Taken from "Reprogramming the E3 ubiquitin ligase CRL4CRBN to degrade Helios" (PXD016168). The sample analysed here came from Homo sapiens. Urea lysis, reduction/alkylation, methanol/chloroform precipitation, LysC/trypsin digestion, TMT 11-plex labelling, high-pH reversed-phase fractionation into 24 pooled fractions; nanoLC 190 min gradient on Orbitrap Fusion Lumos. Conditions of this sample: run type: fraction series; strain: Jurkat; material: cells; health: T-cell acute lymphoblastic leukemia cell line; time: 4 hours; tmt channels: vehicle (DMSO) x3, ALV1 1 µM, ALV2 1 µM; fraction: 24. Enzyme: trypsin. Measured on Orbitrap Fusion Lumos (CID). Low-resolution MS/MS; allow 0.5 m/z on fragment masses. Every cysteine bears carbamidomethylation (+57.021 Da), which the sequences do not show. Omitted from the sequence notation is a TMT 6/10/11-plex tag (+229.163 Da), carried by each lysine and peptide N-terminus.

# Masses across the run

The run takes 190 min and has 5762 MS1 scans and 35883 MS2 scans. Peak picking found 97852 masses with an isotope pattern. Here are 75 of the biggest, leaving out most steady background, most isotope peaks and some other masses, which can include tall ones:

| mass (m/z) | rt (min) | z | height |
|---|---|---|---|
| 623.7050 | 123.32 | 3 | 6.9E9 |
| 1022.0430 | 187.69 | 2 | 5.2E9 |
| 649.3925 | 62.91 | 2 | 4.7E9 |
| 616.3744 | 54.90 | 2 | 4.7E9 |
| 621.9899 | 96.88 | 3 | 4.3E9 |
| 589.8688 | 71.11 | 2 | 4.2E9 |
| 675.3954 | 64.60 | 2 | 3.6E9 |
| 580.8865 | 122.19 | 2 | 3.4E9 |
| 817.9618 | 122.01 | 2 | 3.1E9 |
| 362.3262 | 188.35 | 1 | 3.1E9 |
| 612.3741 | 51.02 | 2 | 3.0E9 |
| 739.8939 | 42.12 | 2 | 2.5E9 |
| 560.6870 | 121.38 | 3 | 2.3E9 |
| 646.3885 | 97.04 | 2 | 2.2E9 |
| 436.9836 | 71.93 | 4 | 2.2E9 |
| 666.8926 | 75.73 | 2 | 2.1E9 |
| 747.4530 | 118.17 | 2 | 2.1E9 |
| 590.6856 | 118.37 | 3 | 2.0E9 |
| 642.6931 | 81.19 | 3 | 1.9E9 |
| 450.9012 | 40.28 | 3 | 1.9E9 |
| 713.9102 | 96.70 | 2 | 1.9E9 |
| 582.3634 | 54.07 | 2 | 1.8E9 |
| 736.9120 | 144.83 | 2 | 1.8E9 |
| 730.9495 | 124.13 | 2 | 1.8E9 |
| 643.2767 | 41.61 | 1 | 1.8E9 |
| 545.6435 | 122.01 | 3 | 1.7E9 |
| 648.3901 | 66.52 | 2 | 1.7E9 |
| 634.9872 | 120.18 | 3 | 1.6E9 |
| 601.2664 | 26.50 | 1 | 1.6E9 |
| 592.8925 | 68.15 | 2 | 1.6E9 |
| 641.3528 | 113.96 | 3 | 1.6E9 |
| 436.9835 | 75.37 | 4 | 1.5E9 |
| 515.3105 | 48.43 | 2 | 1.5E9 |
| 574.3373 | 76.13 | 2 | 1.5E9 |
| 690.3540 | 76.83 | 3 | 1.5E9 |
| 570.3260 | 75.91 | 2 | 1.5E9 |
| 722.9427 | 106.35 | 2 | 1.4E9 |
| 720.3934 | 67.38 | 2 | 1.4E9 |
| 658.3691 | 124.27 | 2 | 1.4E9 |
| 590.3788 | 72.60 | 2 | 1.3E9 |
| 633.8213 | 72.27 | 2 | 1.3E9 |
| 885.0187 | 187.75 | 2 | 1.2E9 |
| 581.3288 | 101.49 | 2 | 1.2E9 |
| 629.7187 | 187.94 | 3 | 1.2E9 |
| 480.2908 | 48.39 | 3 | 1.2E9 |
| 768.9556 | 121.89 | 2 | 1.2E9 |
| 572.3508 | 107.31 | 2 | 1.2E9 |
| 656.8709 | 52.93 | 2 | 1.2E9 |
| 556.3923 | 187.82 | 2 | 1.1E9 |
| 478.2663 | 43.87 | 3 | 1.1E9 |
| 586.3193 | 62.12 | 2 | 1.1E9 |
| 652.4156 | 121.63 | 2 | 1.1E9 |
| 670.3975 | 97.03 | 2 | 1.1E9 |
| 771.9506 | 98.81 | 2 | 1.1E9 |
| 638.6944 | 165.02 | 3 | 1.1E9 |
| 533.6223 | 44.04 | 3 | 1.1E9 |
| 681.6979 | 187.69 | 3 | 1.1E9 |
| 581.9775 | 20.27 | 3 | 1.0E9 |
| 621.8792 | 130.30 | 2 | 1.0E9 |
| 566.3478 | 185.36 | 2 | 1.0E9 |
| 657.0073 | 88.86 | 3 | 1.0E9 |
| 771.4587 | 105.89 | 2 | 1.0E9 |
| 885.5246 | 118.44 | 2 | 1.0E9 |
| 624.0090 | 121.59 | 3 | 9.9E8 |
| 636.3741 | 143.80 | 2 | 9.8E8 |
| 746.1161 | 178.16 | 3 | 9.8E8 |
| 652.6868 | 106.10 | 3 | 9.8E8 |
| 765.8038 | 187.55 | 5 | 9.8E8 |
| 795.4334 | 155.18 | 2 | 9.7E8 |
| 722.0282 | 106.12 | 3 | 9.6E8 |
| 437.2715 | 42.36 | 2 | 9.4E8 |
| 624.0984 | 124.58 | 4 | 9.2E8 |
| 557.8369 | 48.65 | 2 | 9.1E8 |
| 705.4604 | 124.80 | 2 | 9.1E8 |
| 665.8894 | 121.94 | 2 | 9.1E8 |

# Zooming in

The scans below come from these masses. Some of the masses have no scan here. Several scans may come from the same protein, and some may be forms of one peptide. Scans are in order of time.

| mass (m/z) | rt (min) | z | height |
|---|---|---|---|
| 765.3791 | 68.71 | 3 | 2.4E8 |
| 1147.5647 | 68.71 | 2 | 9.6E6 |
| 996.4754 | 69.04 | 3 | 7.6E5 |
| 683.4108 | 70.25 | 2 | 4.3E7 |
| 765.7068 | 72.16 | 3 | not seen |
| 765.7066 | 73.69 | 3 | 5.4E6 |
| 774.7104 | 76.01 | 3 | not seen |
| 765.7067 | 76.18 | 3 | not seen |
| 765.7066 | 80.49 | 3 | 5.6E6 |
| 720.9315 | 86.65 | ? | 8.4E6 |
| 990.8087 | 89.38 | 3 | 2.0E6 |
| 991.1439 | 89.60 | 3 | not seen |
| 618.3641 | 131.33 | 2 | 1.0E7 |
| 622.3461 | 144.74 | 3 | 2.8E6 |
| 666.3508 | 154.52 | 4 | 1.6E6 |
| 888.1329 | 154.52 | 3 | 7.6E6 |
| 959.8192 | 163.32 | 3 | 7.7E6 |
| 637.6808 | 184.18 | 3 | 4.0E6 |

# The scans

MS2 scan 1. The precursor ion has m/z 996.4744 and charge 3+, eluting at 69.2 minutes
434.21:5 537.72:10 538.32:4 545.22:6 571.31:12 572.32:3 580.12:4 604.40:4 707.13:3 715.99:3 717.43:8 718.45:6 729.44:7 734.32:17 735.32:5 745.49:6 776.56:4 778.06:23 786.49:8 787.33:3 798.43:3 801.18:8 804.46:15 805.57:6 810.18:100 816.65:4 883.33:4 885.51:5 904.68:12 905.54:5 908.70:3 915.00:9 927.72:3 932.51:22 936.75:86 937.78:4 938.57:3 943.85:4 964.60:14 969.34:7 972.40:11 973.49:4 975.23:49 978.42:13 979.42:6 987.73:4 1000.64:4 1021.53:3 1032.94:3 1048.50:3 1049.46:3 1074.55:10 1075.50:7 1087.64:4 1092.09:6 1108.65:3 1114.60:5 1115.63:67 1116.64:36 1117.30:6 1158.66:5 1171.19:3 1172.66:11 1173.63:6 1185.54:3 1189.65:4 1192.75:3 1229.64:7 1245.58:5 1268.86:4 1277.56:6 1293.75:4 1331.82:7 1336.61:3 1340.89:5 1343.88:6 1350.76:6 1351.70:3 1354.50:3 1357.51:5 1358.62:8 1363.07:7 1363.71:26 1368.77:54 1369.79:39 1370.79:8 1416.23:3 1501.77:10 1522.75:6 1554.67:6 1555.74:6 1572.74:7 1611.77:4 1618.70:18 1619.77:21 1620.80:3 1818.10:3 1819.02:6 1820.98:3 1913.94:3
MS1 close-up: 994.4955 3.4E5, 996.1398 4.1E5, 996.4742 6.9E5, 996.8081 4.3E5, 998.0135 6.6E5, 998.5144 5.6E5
What each peak is: 434.21 (y4); 571.31 (y5 +H); 734.32 (y6 +Y); 1074.55 (y10); 537.72 (y10²⁺); 1189.65 (y11 +D); 1336.61 (y12 +M[Oxidation]); 1618.70 (y15 +PGQ); 810.18 (y15²⁺); 936.75 (y18²⁺ +GPV); 1092.09 (y21²⁺ +PVD); 604.40 (b4); 717.43 (b5 +L); 804.46 (b6 +S); 1000.64 (b8 +PV); 1115.63 (b9 +D); 1172.66 (b10 +G); 1368.77 (b12 +PV); 1522.75 (b14 +PG); 786.49 (b6-H2O); 1350.76 (b12-H2O); 1087.64 (a9); 572.32 (y5 13C); 735.32 (y6 13C); 787.33 (b6-H2O 13C); 805.57 (b6 13C); 1075.50 (y10 13C); 1116.64 (b9 13C); 1173.63 (b10 13C); 1351.70 (b12-H2O 13C); 1369.79 (b12 13C); 1619.77 (y15 13C)
Likeliest peptide: TGSELSPVDGPVPGQM[Oxidation]DSGPVYHGDSR picked at isotope +1
Conf.: 90%
Alternatives: TGSELSPVDGPVPGQ[Deamidated]M[Oxidation]DSGPVYHGDSR - 5%
Deamidation and a 13C precursor both add about 1 Da.
Protein: Methylcytosine dioxygenase TET3 (TET3, O43151)

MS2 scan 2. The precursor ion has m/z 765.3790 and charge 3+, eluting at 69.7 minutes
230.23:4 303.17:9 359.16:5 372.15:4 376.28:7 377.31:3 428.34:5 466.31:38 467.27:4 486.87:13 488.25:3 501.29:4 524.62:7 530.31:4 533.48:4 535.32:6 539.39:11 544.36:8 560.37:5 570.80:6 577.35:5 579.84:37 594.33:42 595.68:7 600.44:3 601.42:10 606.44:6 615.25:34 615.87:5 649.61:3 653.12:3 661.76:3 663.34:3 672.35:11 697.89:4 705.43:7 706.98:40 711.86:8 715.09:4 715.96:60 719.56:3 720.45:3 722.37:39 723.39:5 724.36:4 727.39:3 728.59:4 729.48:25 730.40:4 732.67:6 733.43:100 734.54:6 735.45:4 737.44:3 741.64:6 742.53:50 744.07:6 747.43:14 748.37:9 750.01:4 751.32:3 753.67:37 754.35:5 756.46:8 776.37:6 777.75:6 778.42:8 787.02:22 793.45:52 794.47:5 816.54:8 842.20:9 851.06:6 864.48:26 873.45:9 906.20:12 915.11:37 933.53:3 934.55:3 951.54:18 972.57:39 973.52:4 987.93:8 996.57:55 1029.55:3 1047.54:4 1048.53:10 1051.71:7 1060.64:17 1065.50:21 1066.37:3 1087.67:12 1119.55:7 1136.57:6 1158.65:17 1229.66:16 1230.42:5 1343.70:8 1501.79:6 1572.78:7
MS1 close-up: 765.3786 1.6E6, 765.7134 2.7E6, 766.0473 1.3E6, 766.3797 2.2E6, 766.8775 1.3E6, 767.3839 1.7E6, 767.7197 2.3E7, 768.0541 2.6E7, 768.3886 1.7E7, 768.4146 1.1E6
What each peak is: 303.17 (y2 +QR); 466.31 (y3 +Y); 594.33 (y4 +Q); 722.37 (y5 +Q); 793.45 (y6 +A); 864.48 (y7 +A); 951.54 (y8 +S); 1065.50 (y9 +N); 533.48 (y9²⁺); 1136.57 (y10 +A); 661.76 (y12²⁺ +DA); 359.16 (b1 +E); 488.25 (b2 +E); 601.42 (b3 +L); 729.48 (b4 +Q); 816.54 (b5 +S); 873.45 (b6 +G); 972.57 (b7 +V); 486.87 (b7²⁺); 1087.67 (b8 +D); 544.36 (b8²⁺); 1158.65 (b9 +A); 579.84 (b9²⁺); 1229.66 (b10 +A); 615.25 (b10²⁺); 1343.70 (b11 +N); 672.35 (b11²⁺); 715.96 (b12²⁺ +S); 1501.79 (b13 +A); 1572.78 (b14 +A); 787.02 (b14²⁺); 851.06 (b15²⁺ +Q); 915.11 (b16²⁺ +Q); 996.57 (b17²⁺ +Y); 1060.64 (b18²⁺ +Q); 577.35 (y4-NH3); 705.43 (y5-NH3); 933.53 (y8-H2O); 1047.54 (y9-H2O); 1048.53 (y9-NH3); 1119.55 (y10-NH3); 706.98 (b12-H2O²⁺); 742.53 (b13-H2O²⁺); 842.20 (b15-H2O²⁺); 906.20 (b16-H2O²⁺); 467.27 (y3 13C); 723.39 (y5 13C); 730.40 (b4 13C); 794.47 (y6 13C); 973.52 (b7 13C); 1066.37 (y9 13C)
Likeliest peptide: EELQSGVDAANSAAQQYQR
Conf.: 99%
Protein: Ras GTPase-activating-like protein IQGAP1 (IQGAP1, P46940)

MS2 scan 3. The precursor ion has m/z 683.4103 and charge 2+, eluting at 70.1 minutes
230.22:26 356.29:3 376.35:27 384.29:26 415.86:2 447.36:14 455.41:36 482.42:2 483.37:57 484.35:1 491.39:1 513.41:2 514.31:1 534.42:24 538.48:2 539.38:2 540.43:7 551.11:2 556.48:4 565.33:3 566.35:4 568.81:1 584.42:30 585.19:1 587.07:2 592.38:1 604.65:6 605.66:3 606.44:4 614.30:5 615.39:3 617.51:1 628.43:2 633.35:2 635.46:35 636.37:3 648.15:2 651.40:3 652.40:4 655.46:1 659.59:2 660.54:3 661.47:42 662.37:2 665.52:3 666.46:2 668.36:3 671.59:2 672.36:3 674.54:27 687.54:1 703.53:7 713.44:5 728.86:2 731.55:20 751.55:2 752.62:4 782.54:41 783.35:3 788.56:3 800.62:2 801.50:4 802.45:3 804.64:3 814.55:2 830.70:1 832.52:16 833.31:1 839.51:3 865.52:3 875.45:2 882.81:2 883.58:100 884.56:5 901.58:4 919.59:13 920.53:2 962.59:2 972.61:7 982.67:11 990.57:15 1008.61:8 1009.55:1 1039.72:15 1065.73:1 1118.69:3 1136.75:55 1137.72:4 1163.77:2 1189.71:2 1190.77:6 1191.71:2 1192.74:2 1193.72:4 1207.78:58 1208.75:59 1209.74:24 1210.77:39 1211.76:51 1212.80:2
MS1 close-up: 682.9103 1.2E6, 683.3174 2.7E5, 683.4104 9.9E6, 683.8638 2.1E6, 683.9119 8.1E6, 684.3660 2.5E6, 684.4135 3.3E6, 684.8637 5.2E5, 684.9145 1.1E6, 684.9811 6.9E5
What each peak is: 376.35 (y1 +K); 447.36 (y2 +A); 534.42 (y3 +S); 635.46 (y4 +T); 782.54 (y5 +F); 883.58 (y6 +T); 982.67 (y7 +V); 1039.72 (y8 +G); 384.29 (b2 +PG); 483.37 (b3 +V); 584.42 (b4 +T); 731.55 (b5 +F); 832.52 (b6 +T); 919.59 (b7 +S); 990.57 (b8 +A); 865.52 (y6-H2O); 566.35 (b4-H2O); 713.44 (b5-H2O); 901.58 (b7-H2O); 972.61 (b8-H2O); 356.29 (a2); 455.41 (a3); 556.48 (a4); 703.53 (a5); 674.54 (precursor-H2O²⁺); 484.35 (b3 13C); 636.37 (y4 13C); 783.35 (y5 13C); 884.56 (y6 13C); 920.53 (b7 13C)
Likeliest peptide: PGVTFTSAK
Conf.: 99%
Protein: (E3-independent) E2 ubiquitin-conjugating enzyme (UBE2O, Q9C0C9)

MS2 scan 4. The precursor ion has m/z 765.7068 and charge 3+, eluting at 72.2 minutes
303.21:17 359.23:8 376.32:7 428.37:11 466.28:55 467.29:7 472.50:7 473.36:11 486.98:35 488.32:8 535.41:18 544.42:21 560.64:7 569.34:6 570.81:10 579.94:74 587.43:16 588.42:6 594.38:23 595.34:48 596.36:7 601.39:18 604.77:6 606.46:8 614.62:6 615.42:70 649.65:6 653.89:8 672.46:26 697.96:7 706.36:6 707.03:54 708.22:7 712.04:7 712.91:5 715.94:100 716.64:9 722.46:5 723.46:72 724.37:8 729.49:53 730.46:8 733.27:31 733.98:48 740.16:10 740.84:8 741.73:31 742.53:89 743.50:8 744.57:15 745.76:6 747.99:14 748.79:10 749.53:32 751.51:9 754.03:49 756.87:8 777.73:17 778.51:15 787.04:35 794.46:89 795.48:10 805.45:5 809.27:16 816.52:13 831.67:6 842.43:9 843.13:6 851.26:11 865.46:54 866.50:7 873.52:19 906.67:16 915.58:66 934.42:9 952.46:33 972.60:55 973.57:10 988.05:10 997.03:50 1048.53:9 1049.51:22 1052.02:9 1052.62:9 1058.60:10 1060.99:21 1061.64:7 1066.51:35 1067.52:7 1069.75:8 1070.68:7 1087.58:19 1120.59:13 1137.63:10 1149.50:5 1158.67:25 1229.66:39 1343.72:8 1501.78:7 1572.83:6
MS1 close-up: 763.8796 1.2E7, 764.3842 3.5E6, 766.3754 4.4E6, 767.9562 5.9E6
Compared with scan 2, this peptide measures about 0.98 Da heavier. Shared peaks include scan 2's b14, b14²⁺, b15²⁺, b16²⁺, b17²⁺, b18²⁺, y2 and y3.
What each peak is: 303.21 (y2 +QR); 466.28 (y3 +Y); 595.34 (y4 +Q[Deamidated]); 723.46 (y5 +Q); 794.46 (y6 +A); 865.46 (y7 +A); 952.46 (y8 +S); 1066.51 (y9 +N); 1137.63 (y10 +A); 569.34 (y10²⁺); 604.77 (y11²⁺ +A); 712.04 (y13²⁺ +VD); 740.84 (y14²⁺ +G); 359.23 (b1 +E); 488.32 (b2 +E); 601.39 (b3 +L); 729.49 (b4 +Q); 816.52 (b5 +S); 873.52 (b6 +G); 972.60 (b7 +V); 486.98 (b7²⁺); 1087.58 (b8 +D); 544.42 (b8²⁺); 1158.67 (b9 +A); 579.94 (b9²⁺); 1229.66 (b10 +A); 615.42 (b10²⁺); 1343.72 (b11 +N); 672.46 (b11²⁺); 715.94 (b12²⁺ +S); 1501.78 (b13 +A); 751.51 (b13²⁺); 1572.83 (b14 +A); 787.04 (b14²⁺); 851.26 (b15²⁺ +Q); 915.58 (b16²⁺ +Q[Deamidated]); 997.03 (b17²⁺ +Y); 1060.99 (b18²⁺ +Q); 706.36 (y5-NH3); 934.42 (y8-H2O); 1048.53 (y9-H2O); 1049.51 (y9-NH3); 1120.59 (y10-NH3); 570.81 (b9-H2O²⁺); 606.46 (b10-H2O²⁺); 707.03 (b12-H2O²⁺); 742.53 (b13-H2O²⁺); 906.67 (b16-H2O²⁺); 988.05 (b17-H2O²⁺); 1052.02 (b18-H2O²⁺); 467.29 (y3 13C); 596.36 (y4 13C); 724.37 (y5 13C); 730.46 (b4 13C); 795.48 (y6 13C); 866.50 (y7 13C); 973.57 (b7 13C); 1067.52 (y9 13C)
Likeliest peptide: EELQSGVDAANSAAQQ[Deamidated]YQR
Conf.: 50%
Alternatives: EELQSGVDAANSAAQ[Deamidated]QYQR - 50%
Too few site-determining ions to place the modification firmly.
Protein: Ras GTPase-activating-like protein IQGAP1 (IQGAP1, P46940)

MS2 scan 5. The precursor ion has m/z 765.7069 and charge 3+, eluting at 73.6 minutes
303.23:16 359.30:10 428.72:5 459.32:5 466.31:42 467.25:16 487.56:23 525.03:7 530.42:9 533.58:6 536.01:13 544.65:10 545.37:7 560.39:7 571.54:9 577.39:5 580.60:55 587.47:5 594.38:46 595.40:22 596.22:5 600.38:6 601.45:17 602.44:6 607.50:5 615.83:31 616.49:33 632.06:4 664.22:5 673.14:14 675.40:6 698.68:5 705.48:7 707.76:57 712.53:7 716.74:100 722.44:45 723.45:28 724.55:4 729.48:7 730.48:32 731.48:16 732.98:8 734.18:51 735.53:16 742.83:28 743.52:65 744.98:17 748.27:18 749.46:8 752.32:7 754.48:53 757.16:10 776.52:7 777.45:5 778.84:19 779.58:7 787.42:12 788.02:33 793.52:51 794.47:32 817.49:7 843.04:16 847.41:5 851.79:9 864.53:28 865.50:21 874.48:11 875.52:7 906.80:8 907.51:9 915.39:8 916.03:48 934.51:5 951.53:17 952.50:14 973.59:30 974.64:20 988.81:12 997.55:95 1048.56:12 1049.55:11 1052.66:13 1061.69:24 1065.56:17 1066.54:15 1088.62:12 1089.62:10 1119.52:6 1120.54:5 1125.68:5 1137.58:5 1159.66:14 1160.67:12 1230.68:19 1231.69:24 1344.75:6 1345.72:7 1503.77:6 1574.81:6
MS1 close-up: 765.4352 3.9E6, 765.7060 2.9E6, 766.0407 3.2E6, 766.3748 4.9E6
Relative to scan 2, the neutral mass is about 0.98 Da heavier. Recurring here: scan 2's y3, y4, y5, y6, y7, y8, y9 and y9²⁺.
What each peak is: 303.23 (y2 +QR); 466.31 (y3 +Y); 594.38 (y4 +Q); 722.44 (y5 +Q); 793.52 (y6 +A); 864.53 (y7 +A); 951.53 (y8 +S); 1065.56 (y9 +N); 533.58 (y9²⁺); 359.30 (b1 +E); 601.45 (b3 +EL); 730.48 (b4 +Q[Deamidated]); 817.49 (b5 +S); 874.48 (b6 +G); 973.59 (b7 +V); 1088.62 (b8 +D); 1159.66 (b9 +A); 580.60 (b9²⁺); 1230.68 (b10 +A); 615.83 (b10²⁺); 1344.75 (b11 +N); 673.14 (b11²⁺); 716.74 (b12²⁺ +S); 787.42 (b14²⁺ +AA); 851.79 (b15²⁺ +Q); 915.39 (b16²⁺ +Q); 577.39 (y4-NH3); 705.48 (y5-NH3); 776.52 (y6-NH3); 934.51 (y8-NH3); 1048.56 (y9-NH3); 712.53 (b4-H2O); 571.54 (b9-H2O²⁺); 467.25 (y3 13C); 595.40 (y4 13C); 602.44 (b3 13C); 731.48 (b4 13C); 794.47 (y6 13C); 875.52 (b6 13C); 974.64 (b7 13C); 1160.67 (b9 13C)
Likeliest peptide: EELQ[Deamidated]SGVDAANSAAQQYQR
Conf.: 90%
Protein: Ras GTPase-activating-like protein IQGAP1 (IQGAP1, P46940)

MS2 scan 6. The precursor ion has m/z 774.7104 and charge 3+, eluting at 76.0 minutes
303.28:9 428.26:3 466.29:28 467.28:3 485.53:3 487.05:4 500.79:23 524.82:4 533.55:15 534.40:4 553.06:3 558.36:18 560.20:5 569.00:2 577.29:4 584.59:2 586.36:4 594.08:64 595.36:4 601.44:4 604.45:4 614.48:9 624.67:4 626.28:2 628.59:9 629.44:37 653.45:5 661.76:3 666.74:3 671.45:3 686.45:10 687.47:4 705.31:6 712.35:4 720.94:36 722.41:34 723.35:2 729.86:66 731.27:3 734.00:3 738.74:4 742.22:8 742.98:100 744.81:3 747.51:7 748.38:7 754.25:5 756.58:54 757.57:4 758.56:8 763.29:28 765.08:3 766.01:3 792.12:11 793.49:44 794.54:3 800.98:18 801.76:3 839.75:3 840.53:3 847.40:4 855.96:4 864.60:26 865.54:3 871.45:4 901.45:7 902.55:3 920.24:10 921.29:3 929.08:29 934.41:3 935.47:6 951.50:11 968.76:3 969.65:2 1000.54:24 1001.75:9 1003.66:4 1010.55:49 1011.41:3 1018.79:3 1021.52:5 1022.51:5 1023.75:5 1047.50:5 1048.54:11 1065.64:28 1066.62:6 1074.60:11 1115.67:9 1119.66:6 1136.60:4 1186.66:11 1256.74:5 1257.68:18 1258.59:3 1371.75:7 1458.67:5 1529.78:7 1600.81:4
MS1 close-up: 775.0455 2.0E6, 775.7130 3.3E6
What each peak is: no assignments
Likeliest peptide: unknown

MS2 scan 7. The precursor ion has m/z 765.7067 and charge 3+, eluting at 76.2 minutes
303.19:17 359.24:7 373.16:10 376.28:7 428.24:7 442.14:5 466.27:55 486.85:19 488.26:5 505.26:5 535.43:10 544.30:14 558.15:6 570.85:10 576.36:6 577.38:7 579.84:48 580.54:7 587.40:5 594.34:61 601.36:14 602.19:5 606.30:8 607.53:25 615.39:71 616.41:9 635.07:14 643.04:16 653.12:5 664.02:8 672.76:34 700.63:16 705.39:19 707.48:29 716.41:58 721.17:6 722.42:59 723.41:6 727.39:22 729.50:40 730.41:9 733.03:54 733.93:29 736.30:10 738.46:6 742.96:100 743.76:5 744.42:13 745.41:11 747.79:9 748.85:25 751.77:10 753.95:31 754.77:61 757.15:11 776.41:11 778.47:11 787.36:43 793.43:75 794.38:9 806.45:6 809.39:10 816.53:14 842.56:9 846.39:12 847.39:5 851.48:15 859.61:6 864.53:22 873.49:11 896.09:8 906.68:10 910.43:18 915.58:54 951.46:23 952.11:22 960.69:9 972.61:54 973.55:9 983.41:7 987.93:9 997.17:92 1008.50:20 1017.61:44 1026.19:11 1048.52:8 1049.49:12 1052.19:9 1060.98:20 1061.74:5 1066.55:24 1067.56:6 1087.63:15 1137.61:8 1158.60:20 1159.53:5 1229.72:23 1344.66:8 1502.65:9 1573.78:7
Same precursor as scan 5, but 3 min later. A modification may sit on another residue here, which would move the fragments between the two sites. Shared peaks include scan 5's b16²⁺, y2, y3, y4, y5, y6, y7 and y8.
What each peak is: 303.19 (y2 +QR); 466.27 (y3 +Y); 594.34 (y4 +Q); 722.42 (y5 +Q); 793.43 (y6 +A); 864.53 (y7 +A); 951.46 (y8 +S); 1066.55 (y9 +N[Deamidated]); 1137.61 (y10 +A); 359.24 (b1 +E); 488.26 (b2 +E); 601.36 (b3 +L); 729.50 (b4 +Q); 816.53 (b5 +S); 873.49 (b6 +G); 972.61 (b7 +V); 1087.63 (b8 +D); 1158.60 (b9 +A); 579.84 (b9²⁺); 1229.72 (b10 +A); 615.39 (b10²⁺); 1344.66 (b11 +N[Deamidated]); 672.76 (b11²⁺); 716.41 (b12²⁺ +S); 1502.65 (b13 +A); 751.77 (b13²⁺); 1573.78 (b14 +A); 787.36 (b14²⁺); 851.48 (b15²⁺ +Q); 915.58 (b16²⁺ +Q); 997.17 (b17²⁺ +Y); 1060.98 (b18²⁺ +Q); 576.36 (y4-H2O); 577.38 (y4-NH3); 705.39 (y5-NH3); 776.41 (y6-NH3); 1048.52 (y9-H2O); 1049.49 (y9-NH3); 570.85 (b9-H2O²⁺); 664.02 (b11-H2O²⁺); 707.48 (b12-H2O²⁺); 742.96 (b13-H2O²⁺); 778.47 (b14-H2O²⁺); 842.56 (b15-H2O²⁺); 906.68 (b16-H2O²⁺); 1052.19 (b18-H2O²⁺); 602.19 (b3 13C); 723.41 (y5 13C); 730.41 (b4 13C); 794.38 (y6 13C); 973.55 (b7 13C); 1067.56 (y9 13C); 1159.53 (b9 13C)
Likeliest peptide: EELQSGVDAAN[Deamidated]SAAQQYQR
Conf.: 99%
Protein: Ras GTPase-activating-like protein IQGAP1 (IQGAP1, P46940)

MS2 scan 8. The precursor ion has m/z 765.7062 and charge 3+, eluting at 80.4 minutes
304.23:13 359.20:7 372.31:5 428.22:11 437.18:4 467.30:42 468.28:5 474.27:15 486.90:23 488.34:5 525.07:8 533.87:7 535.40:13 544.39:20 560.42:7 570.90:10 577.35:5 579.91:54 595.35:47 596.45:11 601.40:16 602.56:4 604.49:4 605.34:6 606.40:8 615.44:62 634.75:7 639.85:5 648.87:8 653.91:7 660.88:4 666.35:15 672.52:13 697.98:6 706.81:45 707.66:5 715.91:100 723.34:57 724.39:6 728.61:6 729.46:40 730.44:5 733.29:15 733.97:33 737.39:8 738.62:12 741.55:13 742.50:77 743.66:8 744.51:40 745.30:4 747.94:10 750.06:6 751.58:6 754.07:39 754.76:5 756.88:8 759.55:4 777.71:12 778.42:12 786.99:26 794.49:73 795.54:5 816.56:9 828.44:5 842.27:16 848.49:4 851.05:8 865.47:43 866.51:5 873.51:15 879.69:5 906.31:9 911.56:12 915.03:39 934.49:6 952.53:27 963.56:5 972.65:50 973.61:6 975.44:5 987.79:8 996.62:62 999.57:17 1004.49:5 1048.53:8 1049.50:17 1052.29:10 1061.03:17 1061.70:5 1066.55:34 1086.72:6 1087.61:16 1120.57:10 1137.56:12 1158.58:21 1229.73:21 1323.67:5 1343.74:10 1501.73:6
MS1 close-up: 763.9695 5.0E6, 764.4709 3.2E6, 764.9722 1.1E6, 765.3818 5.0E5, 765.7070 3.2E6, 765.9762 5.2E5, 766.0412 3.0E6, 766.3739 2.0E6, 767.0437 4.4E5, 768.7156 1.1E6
The same precursor as scan 7, but 4 min later. A modification may sit on another residue here, which would move the fragments between the two sites. The peaks in common include that scan's b11²⁺, b12²⁺, b13²⁺, b14²⁺, b15²⁺, b18²⁺, y9 and y10.
What each peak is: 304.23 (y2 +Q[Deamidated]R); 467.30 (y3 +Y); 595.35 (y4 +Q); 723.34 (y5 +Q); 794.49 (y6 +A); 865.47 (y7 +A); 952.53 (y8 +S); 1066.55 (y9 +N); 533.87 (y9²⁺); 1137.56 (y10 +A); 1323.67 (y12 +DA); 359.20 (b1 +E); 488.34 (b2 +E); 601.40 (b3 +L); 729.46 (b4 +Q); 816.56 (b5 +S); 873.51 (b6 +G); 972.65 (b7 +V); 486.90 (b7²⁺); 1087.61 (b8 +D); 544.39 (b8²⁺); 1158.58 (b9 +A); 579.91 (b9²⁺); 1229.73 (b10 +A); 615.44 (b10²⁺); 1343.74 (b11 +N); 672.52 (b11²⁺); 715.91 (b12²⁺ +S); 1501.73 (b13 +A); 751.58 (b13²⁺); 786.99 (b14²⁺ +A); 851.05 (b15²⁺ +Q); 915.03 (b16²⁺ +Q); 996.62 (b17²⁺ +Y); 1061.03 (b18²⁺ +Q[Deamidated]); 577.35 (y4-H2O); 934.49 (y8-H2O); 1048.53 (y9-H2O); 1049.50 (y9-NH3); 1120.57 (y10-NH3); 570.90 (b9-H2O²⁺); 606.40 (b10-H2O²⁺); 742.50 (b13-H2O²⁺); 987.79 (b17-H2O²⁺); 1052.29 (b18-H2O²⁺); 468.28 (y3 13C); 596.45 (y4 13C); 602.56 (b3 13C); 724.39 (y5 13C); 730.44 (b4 13C); 795.54 (y6 13C); 866.51 (y7 13C); 973.61 (b7 13C)
Likeliest peptide: EELQSGVDAANSAAQQYQ[Deamidated]R
Conf.: 98%
Protein: Ras GTPase-activating-like protein IQGAP1 (IQGAP1, P46940)

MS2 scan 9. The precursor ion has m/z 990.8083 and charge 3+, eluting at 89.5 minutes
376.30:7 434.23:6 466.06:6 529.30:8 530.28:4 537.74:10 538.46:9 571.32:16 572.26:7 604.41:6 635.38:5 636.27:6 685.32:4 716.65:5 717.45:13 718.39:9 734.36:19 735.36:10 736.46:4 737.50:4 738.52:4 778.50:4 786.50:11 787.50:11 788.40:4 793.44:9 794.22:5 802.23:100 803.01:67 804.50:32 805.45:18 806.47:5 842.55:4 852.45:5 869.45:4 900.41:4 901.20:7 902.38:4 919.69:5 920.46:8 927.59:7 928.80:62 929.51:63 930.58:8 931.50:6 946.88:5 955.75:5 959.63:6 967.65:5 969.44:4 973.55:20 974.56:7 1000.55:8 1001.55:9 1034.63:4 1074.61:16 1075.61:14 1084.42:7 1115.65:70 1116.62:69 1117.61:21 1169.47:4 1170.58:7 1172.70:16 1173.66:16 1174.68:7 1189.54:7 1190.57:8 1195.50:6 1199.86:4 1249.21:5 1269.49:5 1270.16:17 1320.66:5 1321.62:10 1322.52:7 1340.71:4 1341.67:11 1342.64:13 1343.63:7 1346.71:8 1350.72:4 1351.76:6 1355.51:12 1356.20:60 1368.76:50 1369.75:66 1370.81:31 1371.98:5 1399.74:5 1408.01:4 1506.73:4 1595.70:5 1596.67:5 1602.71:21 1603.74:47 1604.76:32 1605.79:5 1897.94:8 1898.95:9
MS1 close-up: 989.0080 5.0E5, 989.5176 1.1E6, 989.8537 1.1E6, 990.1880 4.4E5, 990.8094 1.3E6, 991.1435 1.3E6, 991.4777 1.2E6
What each peak is: 434.23 (y4); 571.32 (y5 +H); 734.36 (y6 +Y); 1074.61 (y10); 537.74 (y10²⁺); 1189.54 (y11 +D); 1602.71 (y15); 802.23 (y15²⁺); 928.80 (y18²⁺ +GPV); 604.41 (b4); 717.45 (b5 +L); 804.50 (b6 +S); 1000.55 (b8 +PV); 1115.65 (b9 +D); 1172.70 (b10 +G); 1368.76 (b12 +PV); 1355.51 (b25²⁺); 969.44 (y9-H2O); 786.50 (b6-H2O); 1350.72 (b12-H2O); 572.26 (y5 13C); 735.36 (y6 13C); 805.45 (b6 13C)
Likeliest peptide: TGSELSPVDGPVPGQMDSGPVYHGDSR
Conf.: 99%
Protein: Methylcytosine dioxygenase TET3 (TET3, O43151)

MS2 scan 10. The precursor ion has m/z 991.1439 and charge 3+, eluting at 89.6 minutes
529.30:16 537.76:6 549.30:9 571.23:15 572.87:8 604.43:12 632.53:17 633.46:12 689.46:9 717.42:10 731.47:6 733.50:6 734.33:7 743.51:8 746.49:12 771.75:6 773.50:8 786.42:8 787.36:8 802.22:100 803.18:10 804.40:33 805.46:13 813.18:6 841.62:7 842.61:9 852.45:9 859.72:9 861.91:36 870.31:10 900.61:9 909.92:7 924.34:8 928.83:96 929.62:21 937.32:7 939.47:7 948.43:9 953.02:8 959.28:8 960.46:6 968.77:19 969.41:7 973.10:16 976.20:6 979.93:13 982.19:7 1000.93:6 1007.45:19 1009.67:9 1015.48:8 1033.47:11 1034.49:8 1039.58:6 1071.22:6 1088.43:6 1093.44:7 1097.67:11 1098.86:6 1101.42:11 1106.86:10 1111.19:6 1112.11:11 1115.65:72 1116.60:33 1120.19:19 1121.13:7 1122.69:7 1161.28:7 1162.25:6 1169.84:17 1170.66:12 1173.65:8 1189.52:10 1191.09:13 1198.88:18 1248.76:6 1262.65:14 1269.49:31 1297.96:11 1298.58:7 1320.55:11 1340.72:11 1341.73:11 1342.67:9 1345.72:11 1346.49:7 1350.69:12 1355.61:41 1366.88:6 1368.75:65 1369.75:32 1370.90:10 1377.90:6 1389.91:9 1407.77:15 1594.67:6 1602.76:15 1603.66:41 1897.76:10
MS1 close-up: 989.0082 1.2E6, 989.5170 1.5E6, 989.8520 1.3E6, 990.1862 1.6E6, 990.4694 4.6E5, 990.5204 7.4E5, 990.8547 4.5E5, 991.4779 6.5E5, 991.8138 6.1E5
What each peak is: 571.23 (y5); 734.33 (y6 +Y); 537.76 (y10²⁺); 1189.52 (y11 +D); 1320.55 (y12 +M); 1602.76 (y15 +PGQ); 802.22 (y15²⁺); 928.83 (y18²⁺ +GPV); 1248.76 (y24²⁺); 861.91 (y25³⁺ +S); 604.43 (b4); 717.42 (b5 +L); 804.40 (b6 +S); 1115.65 (b9 +PVD); 1368.75 (b12 +GPV); 733.50 (b13²⁺ +P); 1269.49 (b23²⁺); 1297.96 (b24²⁺ +G); 1355.61 (b25²⁺ +D); 969.41 (y9-H2O); 786.42 (b6-H2O); 1350.69 (b12-H2O); 1340.72 (a12); 805.46 (b6 13C); 1116.60 (b9 13C); 1369.75 (b12 13C)
Likeliest peptide: TGSELSPVDGPVPGQMDSGPVYHGDSR picked at isotope +1
Conf.: 85%
Alternatives: TGSELSPVDGPVPGQ[Deamidated]MDSGPVYHGDSR - 15%
Deamidation and a 13C precursor both add about 1 Da.
Protein: Methylcytosine dioxygenase TET3 (TET3, O43151)

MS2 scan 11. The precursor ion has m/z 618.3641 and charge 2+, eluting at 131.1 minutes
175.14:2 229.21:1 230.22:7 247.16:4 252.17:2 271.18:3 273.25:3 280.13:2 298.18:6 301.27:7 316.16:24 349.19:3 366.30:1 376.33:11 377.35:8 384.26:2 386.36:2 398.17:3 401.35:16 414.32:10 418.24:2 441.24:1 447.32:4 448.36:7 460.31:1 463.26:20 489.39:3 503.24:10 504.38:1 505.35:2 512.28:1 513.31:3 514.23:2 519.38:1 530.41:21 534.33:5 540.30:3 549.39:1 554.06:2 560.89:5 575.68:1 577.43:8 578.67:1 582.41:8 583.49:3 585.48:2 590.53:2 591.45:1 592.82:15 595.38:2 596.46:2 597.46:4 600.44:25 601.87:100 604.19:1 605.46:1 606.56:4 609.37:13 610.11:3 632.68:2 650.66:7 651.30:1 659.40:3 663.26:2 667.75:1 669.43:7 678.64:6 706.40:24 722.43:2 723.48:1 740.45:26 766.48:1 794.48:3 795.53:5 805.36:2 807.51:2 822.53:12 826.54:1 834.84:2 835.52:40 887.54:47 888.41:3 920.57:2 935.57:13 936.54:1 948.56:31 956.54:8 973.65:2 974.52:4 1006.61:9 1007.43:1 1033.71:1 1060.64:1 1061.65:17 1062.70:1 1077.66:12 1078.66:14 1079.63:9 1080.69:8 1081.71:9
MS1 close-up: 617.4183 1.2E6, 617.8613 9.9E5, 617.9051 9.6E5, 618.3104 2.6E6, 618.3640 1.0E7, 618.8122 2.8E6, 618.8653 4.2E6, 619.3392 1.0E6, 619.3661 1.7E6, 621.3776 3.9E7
What each peak is: 401.35 (y3 +LLR); 530.41 (y4 +E); 659.40 (y5 +E); 822.53 (y6 +Y); 935.57 (y7 +L); 301.27 (b1 +A); 414.32 (b2 +L); 577.43 (b3 +Y); 706.40 (b4 +E); 835.52 (b5 +E); 948.56 (b6 +L); 1061.65 (b7 +L); 271.18 (y2-NH3); 384.26 (y3-NH3); 513.31 (y4-NH3); 273.25 (a1); 386.36 (a2); 807.51 (a5); 609.37 (precursor-H2O²⁺); 936.54 (y7 13C); 1062.70 (b7 13C)
Likeliest peptide: ALYEELLR
Conf.: 99%
Protein: BEN domain-containing protein 5 (BEND5, Q7L4P6)

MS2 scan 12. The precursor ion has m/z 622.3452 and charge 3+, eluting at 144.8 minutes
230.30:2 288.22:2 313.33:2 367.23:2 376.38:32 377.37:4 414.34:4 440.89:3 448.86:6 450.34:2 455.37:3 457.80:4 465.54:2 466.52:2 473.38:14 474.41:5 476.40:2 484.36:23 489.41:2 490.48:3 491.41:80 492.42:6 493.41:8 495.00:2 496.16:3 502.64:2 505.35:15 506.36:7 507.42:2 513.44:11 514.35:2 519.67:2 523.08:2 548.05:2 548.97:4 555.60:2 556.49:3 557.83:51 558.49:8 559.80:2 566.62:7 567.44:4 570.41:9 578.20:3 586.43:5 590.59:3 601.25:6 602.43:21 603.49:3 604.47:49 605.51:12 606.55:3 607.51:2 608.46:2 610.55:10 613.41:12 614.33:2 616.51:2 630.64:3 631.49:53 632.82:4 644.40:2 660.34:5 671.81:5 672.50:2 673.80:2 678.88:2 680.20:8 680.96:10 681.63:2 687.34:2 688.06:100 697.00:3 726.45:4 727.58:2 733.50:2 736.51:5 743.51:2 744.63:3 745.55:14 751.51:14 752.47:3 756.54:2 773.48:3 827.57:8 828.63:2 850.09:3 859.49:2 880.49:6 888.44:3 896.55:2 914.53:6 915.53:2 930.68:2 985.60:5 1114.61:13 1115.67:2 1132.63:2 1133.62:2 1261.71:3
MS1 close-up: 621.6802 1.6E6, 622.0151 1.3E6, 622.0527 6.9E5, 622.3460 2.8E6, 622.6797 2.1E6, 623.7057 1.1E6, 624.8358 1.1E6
What each peak is: 376.38 (y1 +K); 491.41 (y2 +D); 604.47 (y3 +I); 751.51 (y4 +F); 880.49 (y5 +E); 455.37 (b2 +PQ); 602.43 (b3 +F); 827.57 (b6 +PGA); 414.34 (b6²⁺); 914.53 (b7 +S); 457.80 (b7²⁺); 985.60 (b8 +A); 493.41 (b8²⁺); 1114.61 (b9 +E); 557.83 (b9²⁺); 1261.71 (b10 +F); 631.49 (b10²⁺); 688.06 (b11²⁺ +I); 745.55 (b12²⁺ +D); 473.38 (y2-H2O); 586.43 (y3-H2O); 733.50 (y4-H2O); 896.55 (b7-H2O); 448.86 (b7-H2O²⁺); 484.36 (b8-H2O²⁺); 377.37 (y1 13C); 492.42 (y2 13C); 603.49 (b3 13C); 605.51 (y3 13C); 752.47 (y4 13C); 828.63 (b6 13C); 915.53 (b7 13C); 1115.67 (b9 13C)
Likeliest peptide: PQFPGASAEFIDK
Conf.: 99%
Protein: 2-oxoisovalerate dehydrogenase subunit alpha, mitochondrial (BCKDHA, P12694)

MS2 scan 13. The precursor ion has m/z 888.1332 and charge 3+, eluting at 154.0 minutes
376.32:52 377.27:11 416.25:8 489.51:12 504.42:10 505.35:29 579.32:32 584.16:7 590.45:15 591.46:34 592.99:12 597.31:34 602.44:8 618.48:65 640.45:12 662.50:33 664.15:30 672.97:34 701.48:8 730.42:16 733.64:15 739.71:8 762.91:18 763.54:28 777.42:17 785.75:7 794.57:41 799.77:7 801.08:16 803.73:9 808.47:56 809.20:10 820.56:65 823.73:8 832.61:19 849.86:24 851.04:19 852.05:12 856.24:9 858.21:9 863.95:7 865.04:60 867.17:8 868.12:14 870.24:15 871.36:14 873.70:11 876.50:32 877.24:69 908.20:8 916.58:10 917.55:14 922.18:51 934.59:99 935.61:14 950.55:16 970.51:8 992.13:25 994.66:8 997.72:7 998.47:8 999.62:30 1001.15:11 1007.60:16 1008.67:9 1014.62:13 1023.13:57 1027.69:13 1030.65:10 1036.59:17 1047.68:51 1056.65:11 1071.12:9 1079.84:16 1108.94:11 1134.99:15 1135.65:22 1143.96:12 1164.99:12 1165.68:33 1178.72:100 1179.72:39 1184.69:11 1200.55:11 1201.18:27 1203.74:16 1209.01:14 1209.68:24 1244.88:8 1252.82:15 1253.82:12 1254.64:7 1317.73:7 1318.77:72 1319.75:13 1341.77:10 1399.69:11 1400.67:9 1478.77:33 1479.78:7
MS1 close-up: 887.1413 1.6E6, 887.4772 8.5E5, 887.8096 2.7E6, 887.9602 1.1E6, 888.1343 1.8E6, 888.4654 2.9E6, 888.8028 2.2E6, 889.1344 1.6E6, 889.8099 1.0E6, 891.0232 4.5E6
What each peak is: 376.32 (y1 +K); 504.42 (y2 +Q); 591.46 (y3 +S); 662.50 (y4 +A); 763.54 (y5 +T); 820.56 (y6 +G); 934.59 (y7 +N); 1047.68 (y8 +L); 1184.69 (y9 +H); 672.97 (y10²⁺ +C); 730.42 (y11²⁺ +D); 832.61 (y13²⁺ +GF); 1023.13 (y17²⁺); 1079.84 (y18²⁺ +L); 505.35 (b2 +FQ); 618.48 (b3 +L); 999.62 (b7); 1056.65 (b8 +G); 1203.74 (b9 +F); 602.44 (b9²⁺); 1318.77 (b10 +D); 1478.77 (b11 +C); 808.47 (b12²⁺ +H); 865.04 (b13²⁺ +L); 922.18 (b14²⁺ +N); 950.55 (b15²⁺ +G); 1001.15 (b16²⁺ +T); 1036.59 (b17²⁺ +A); 916.58 (y7-H2O); 917.55 (y7-NH3); 1030.65 (y8-NH3); 992.13 (b16-H2O²⁺); 1027.69 (b17-H2O²⁺); 590.45 (a3); 592.99 (y9²⁺ or y14³⁺); 1143.96 (y19²⁺ or b19²⁺); 935.61 (y7 13C); 1319.75 (b10 13C); 1479.78 (b11 13C)
Likeliest peptide: FQLPGNIGFDCHLNGTASQK
Conf.: 99%
Protein: Cobalamin trafficking protein CblD (MMADHC, Q9H3L0)

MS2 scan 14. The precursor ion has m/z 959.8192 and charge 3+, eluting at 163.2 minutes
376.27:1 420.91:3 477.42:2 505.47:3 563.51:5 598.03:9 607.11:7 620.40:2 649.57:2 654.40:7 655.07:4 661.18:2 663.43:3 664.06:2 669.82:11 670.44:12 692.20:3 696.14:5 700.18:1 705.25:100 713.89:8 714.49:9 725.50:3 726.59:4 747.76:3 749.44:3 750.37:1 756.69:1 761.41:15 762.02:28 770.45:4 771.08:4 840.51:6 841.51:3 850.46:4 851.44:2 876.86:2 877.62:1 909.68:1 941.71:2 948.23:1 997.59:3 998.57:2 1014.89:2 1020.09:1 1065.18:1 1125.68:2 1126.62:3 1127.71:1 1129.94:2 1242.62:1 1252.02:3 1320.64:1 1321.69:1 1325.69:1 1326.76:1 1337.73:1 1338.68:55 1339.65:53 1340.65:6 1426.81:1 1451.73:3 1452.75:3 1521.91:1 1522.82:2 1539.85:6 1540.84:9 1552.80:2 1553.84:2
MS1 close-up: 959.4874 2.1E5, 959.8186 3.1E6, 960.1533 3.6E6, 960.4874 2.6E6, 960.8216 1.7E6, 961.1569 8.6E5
What each peak is: 505.47 (y2 +EK); 620.40 (y3 +D); 749.44 (y4 +E); 850.46 (y5 +T); 997.59 (y6 +F); 1126.62 (y7 +E); 1338.68 (y9 +PD); 669.82 (y9²⁺); 1451.73 (y10 +I); 726.59 (y10²⁺); 1552.80 (y11 +T); 725.50 (b5); 840.51 (b6 +D); 420.91 (b6²⁺); 563.51 (b9²⁺ +IGD); 607.11 (b10²⁺ +S); 1325.69 (b11 +L); 663.43 (b11²⁺); 1426.81 (b12 +T); 713.89 (b12²⁺); 1539.85 (b13 +I); 770.45 (b13²⁺); 1014.89 (b17²⁺); 1129.94 (b19²⁺ +TE); 598.03 (b10-H2O²⁺); 654.40 (b11-H2O²⁺); 705.25 (b12-H2O²⁺); 761.41 (b13-H2O²⁺); 750.37 (y4 13C); 841.51 (b6 13C); 851.44 (y5 13C); 998.57 (y6 13C); 1127.71 (y7 13C); 1339.65 (y9 13C); 1452.75 (y10 13C); 1553.84 (y11 13C)
Likeliest peptide: HSTGIDIGDSLTIPDEFTEDEK
Conf.: 99%
Protein: Mitochondrial adenyl nucleotide antiporter SLC25A24 (SLC25A24, Q6NUK1)

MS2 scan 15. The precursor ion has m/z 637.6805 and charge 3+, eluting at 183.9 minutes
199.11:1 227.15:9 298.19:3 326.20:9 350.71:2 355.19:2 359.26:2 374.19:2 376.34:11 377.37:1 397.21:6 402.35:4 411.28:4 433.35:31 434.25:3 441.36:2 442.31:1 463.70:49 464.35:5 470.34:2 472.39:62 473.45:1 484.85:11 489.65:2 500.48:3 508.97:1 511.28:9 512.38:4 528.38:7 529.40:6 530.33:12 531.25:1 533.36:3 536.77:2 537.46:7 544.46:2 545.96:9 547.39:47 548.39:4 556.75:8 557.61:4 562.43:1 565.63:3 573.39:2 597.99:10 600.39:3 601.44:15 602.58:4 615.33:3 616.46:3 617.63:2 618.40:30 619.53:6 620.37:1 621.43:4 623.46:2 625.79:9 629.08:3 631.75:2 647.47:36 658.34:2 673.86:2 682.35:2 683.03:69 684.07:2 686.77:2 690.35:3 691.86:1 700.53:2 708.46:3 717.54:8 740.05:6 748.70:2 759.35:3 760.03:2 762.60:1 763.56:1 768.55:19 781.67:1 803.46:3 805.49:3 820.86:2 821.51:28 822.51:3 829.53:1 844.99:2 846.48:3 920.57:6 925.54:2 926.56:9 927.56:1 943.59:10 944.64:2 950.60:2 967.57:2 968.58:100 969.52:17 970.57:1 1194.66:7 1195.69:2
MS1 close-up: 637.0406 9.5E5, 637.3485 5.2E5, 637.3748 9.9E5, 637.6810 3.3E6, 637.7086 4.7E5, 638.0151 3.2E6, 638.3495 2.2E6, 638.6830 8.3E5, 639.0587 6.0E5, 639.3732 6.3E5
What each peak is: 376.34 (y1 +K); 433.35 (y2 +G); 547.39 (y3 +N); 618.40 (y4 +A); 717.54 (y5 +V); 846.48 (y6 +E); 943.59 (y7 +P); 472.39 (y7²⁺); 545.96 (y8²⁺ +F); 621.43 (b3 +DFE); 708.46 (b4 +S); 821.51 (b5 +L); 968.58 (b6 +F); 484.85 (b6²⁺); 533.36 (b7²⁺ +P); 1194.66 (b8 +E); 597.99 (b8²⁺); 647.47 (b9²⁺ +V); 683.03 (b10²⁺ +A); 740.05 (b11²⁺ +N); 768.55 (b12²⁺ +G); 530.33 (y3-NH3); 600.39 (y4-H2O); 601.44 (y4-NH3); 700.53 (y5-NH3); 925.54 (y7-H2O); 926.56 (y7-NH3); 690.35 (b4-H2O); 803.46 (b5-H2O); 464.35 (a2); 377.37 (y1 13C); 434.25 (y2 13C); 531.25 (y3-NH3 13C); 548.39 (y3 13C); 619.53 (y4 13C); 822.51 (b5 13C); 927.56 (y7-NH3 13C); 944.64 (y7 13C); 969.52 (b6 13C); 1195.69 (b8 13C)
Likeliest peptide: DFESLFPEVANGK
Conf.: 99%
Protein: Cobalamin trafficking protein CblD (MMADHC, Q9H3L0)

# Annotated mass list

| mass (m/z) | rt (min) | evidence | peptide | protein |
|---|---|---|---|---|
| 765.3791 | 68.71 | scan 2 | EELQSGVDAANSAAQQYQR | IQGAP1 |
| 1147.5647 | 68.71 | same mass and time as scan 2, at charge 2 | EELQSGVDAANSAAQQYQR | IQGAP1 |
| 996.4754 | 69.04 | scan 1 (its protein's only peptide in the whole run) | TGSELSPVDGPVPGQM[Oxidation]DSGPVYHGDSR picked at isotope +1 | TET3 (rests on one peptide) |
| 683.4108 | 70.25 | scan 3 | PGVTFTSAK | UBE2O |
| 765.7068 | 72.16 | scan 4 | EELQSGVDAANSAAQQ[Deamidated]YQR (site uncertain) | IQGAP1 |
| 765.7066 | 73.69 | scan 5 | EELQ[Deamidated]SGVDAANSAAQQYQR | IQGAP1 |
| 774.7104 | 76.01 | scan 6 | unknown | - |
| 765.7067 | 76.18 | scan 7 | EELQSGVDAAN[Deamidated]SAAQQYQR | IQGAP1 |
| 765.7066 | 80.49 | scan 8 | EELQSGVDAANSAAQQYQ[Deamidated]R | IQGAP1 |
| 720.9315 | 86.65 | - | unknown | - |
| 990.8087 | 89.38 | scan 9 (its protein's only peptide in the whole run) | TGSELSPVDGPVPGQMDSGPVYHGDSR | TET3 (rests on one peptide) |
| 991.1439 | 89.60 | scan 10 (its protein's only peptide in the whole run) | TGSELSPVDGPVPGQMDSGPVYHGDSR picked at isotope +1 | TET3 (rests on one peptide) |
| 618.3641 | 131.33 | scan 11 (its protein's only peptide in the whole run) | ALYEELLR | BEND5 (rests on one peptide) |
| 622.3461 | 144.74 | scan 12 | PQFPGASAEFIDK | BCKDHA |
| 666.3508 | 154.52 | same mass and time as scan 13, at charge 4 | FQLPGNIGFDCHLNGTASQK | MMADHC |
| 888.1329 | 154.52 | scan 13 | FQLPGNIGFDCHLNGTASQK | MMADHC |
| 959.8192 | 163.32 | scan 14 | HSTGIDIGDSLTIPDEFTEDEK | SLC25A24 |
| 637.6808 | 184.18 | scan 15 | DFESLFPEVANGK | MMADHC |

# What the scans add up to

- Scans 13 and 15: 2 peptides of Cobalamin trafficking protein CblD (MMADHC, Q9H3L0). These scans cover residues 72-91 and 160-172 of its 296 residues.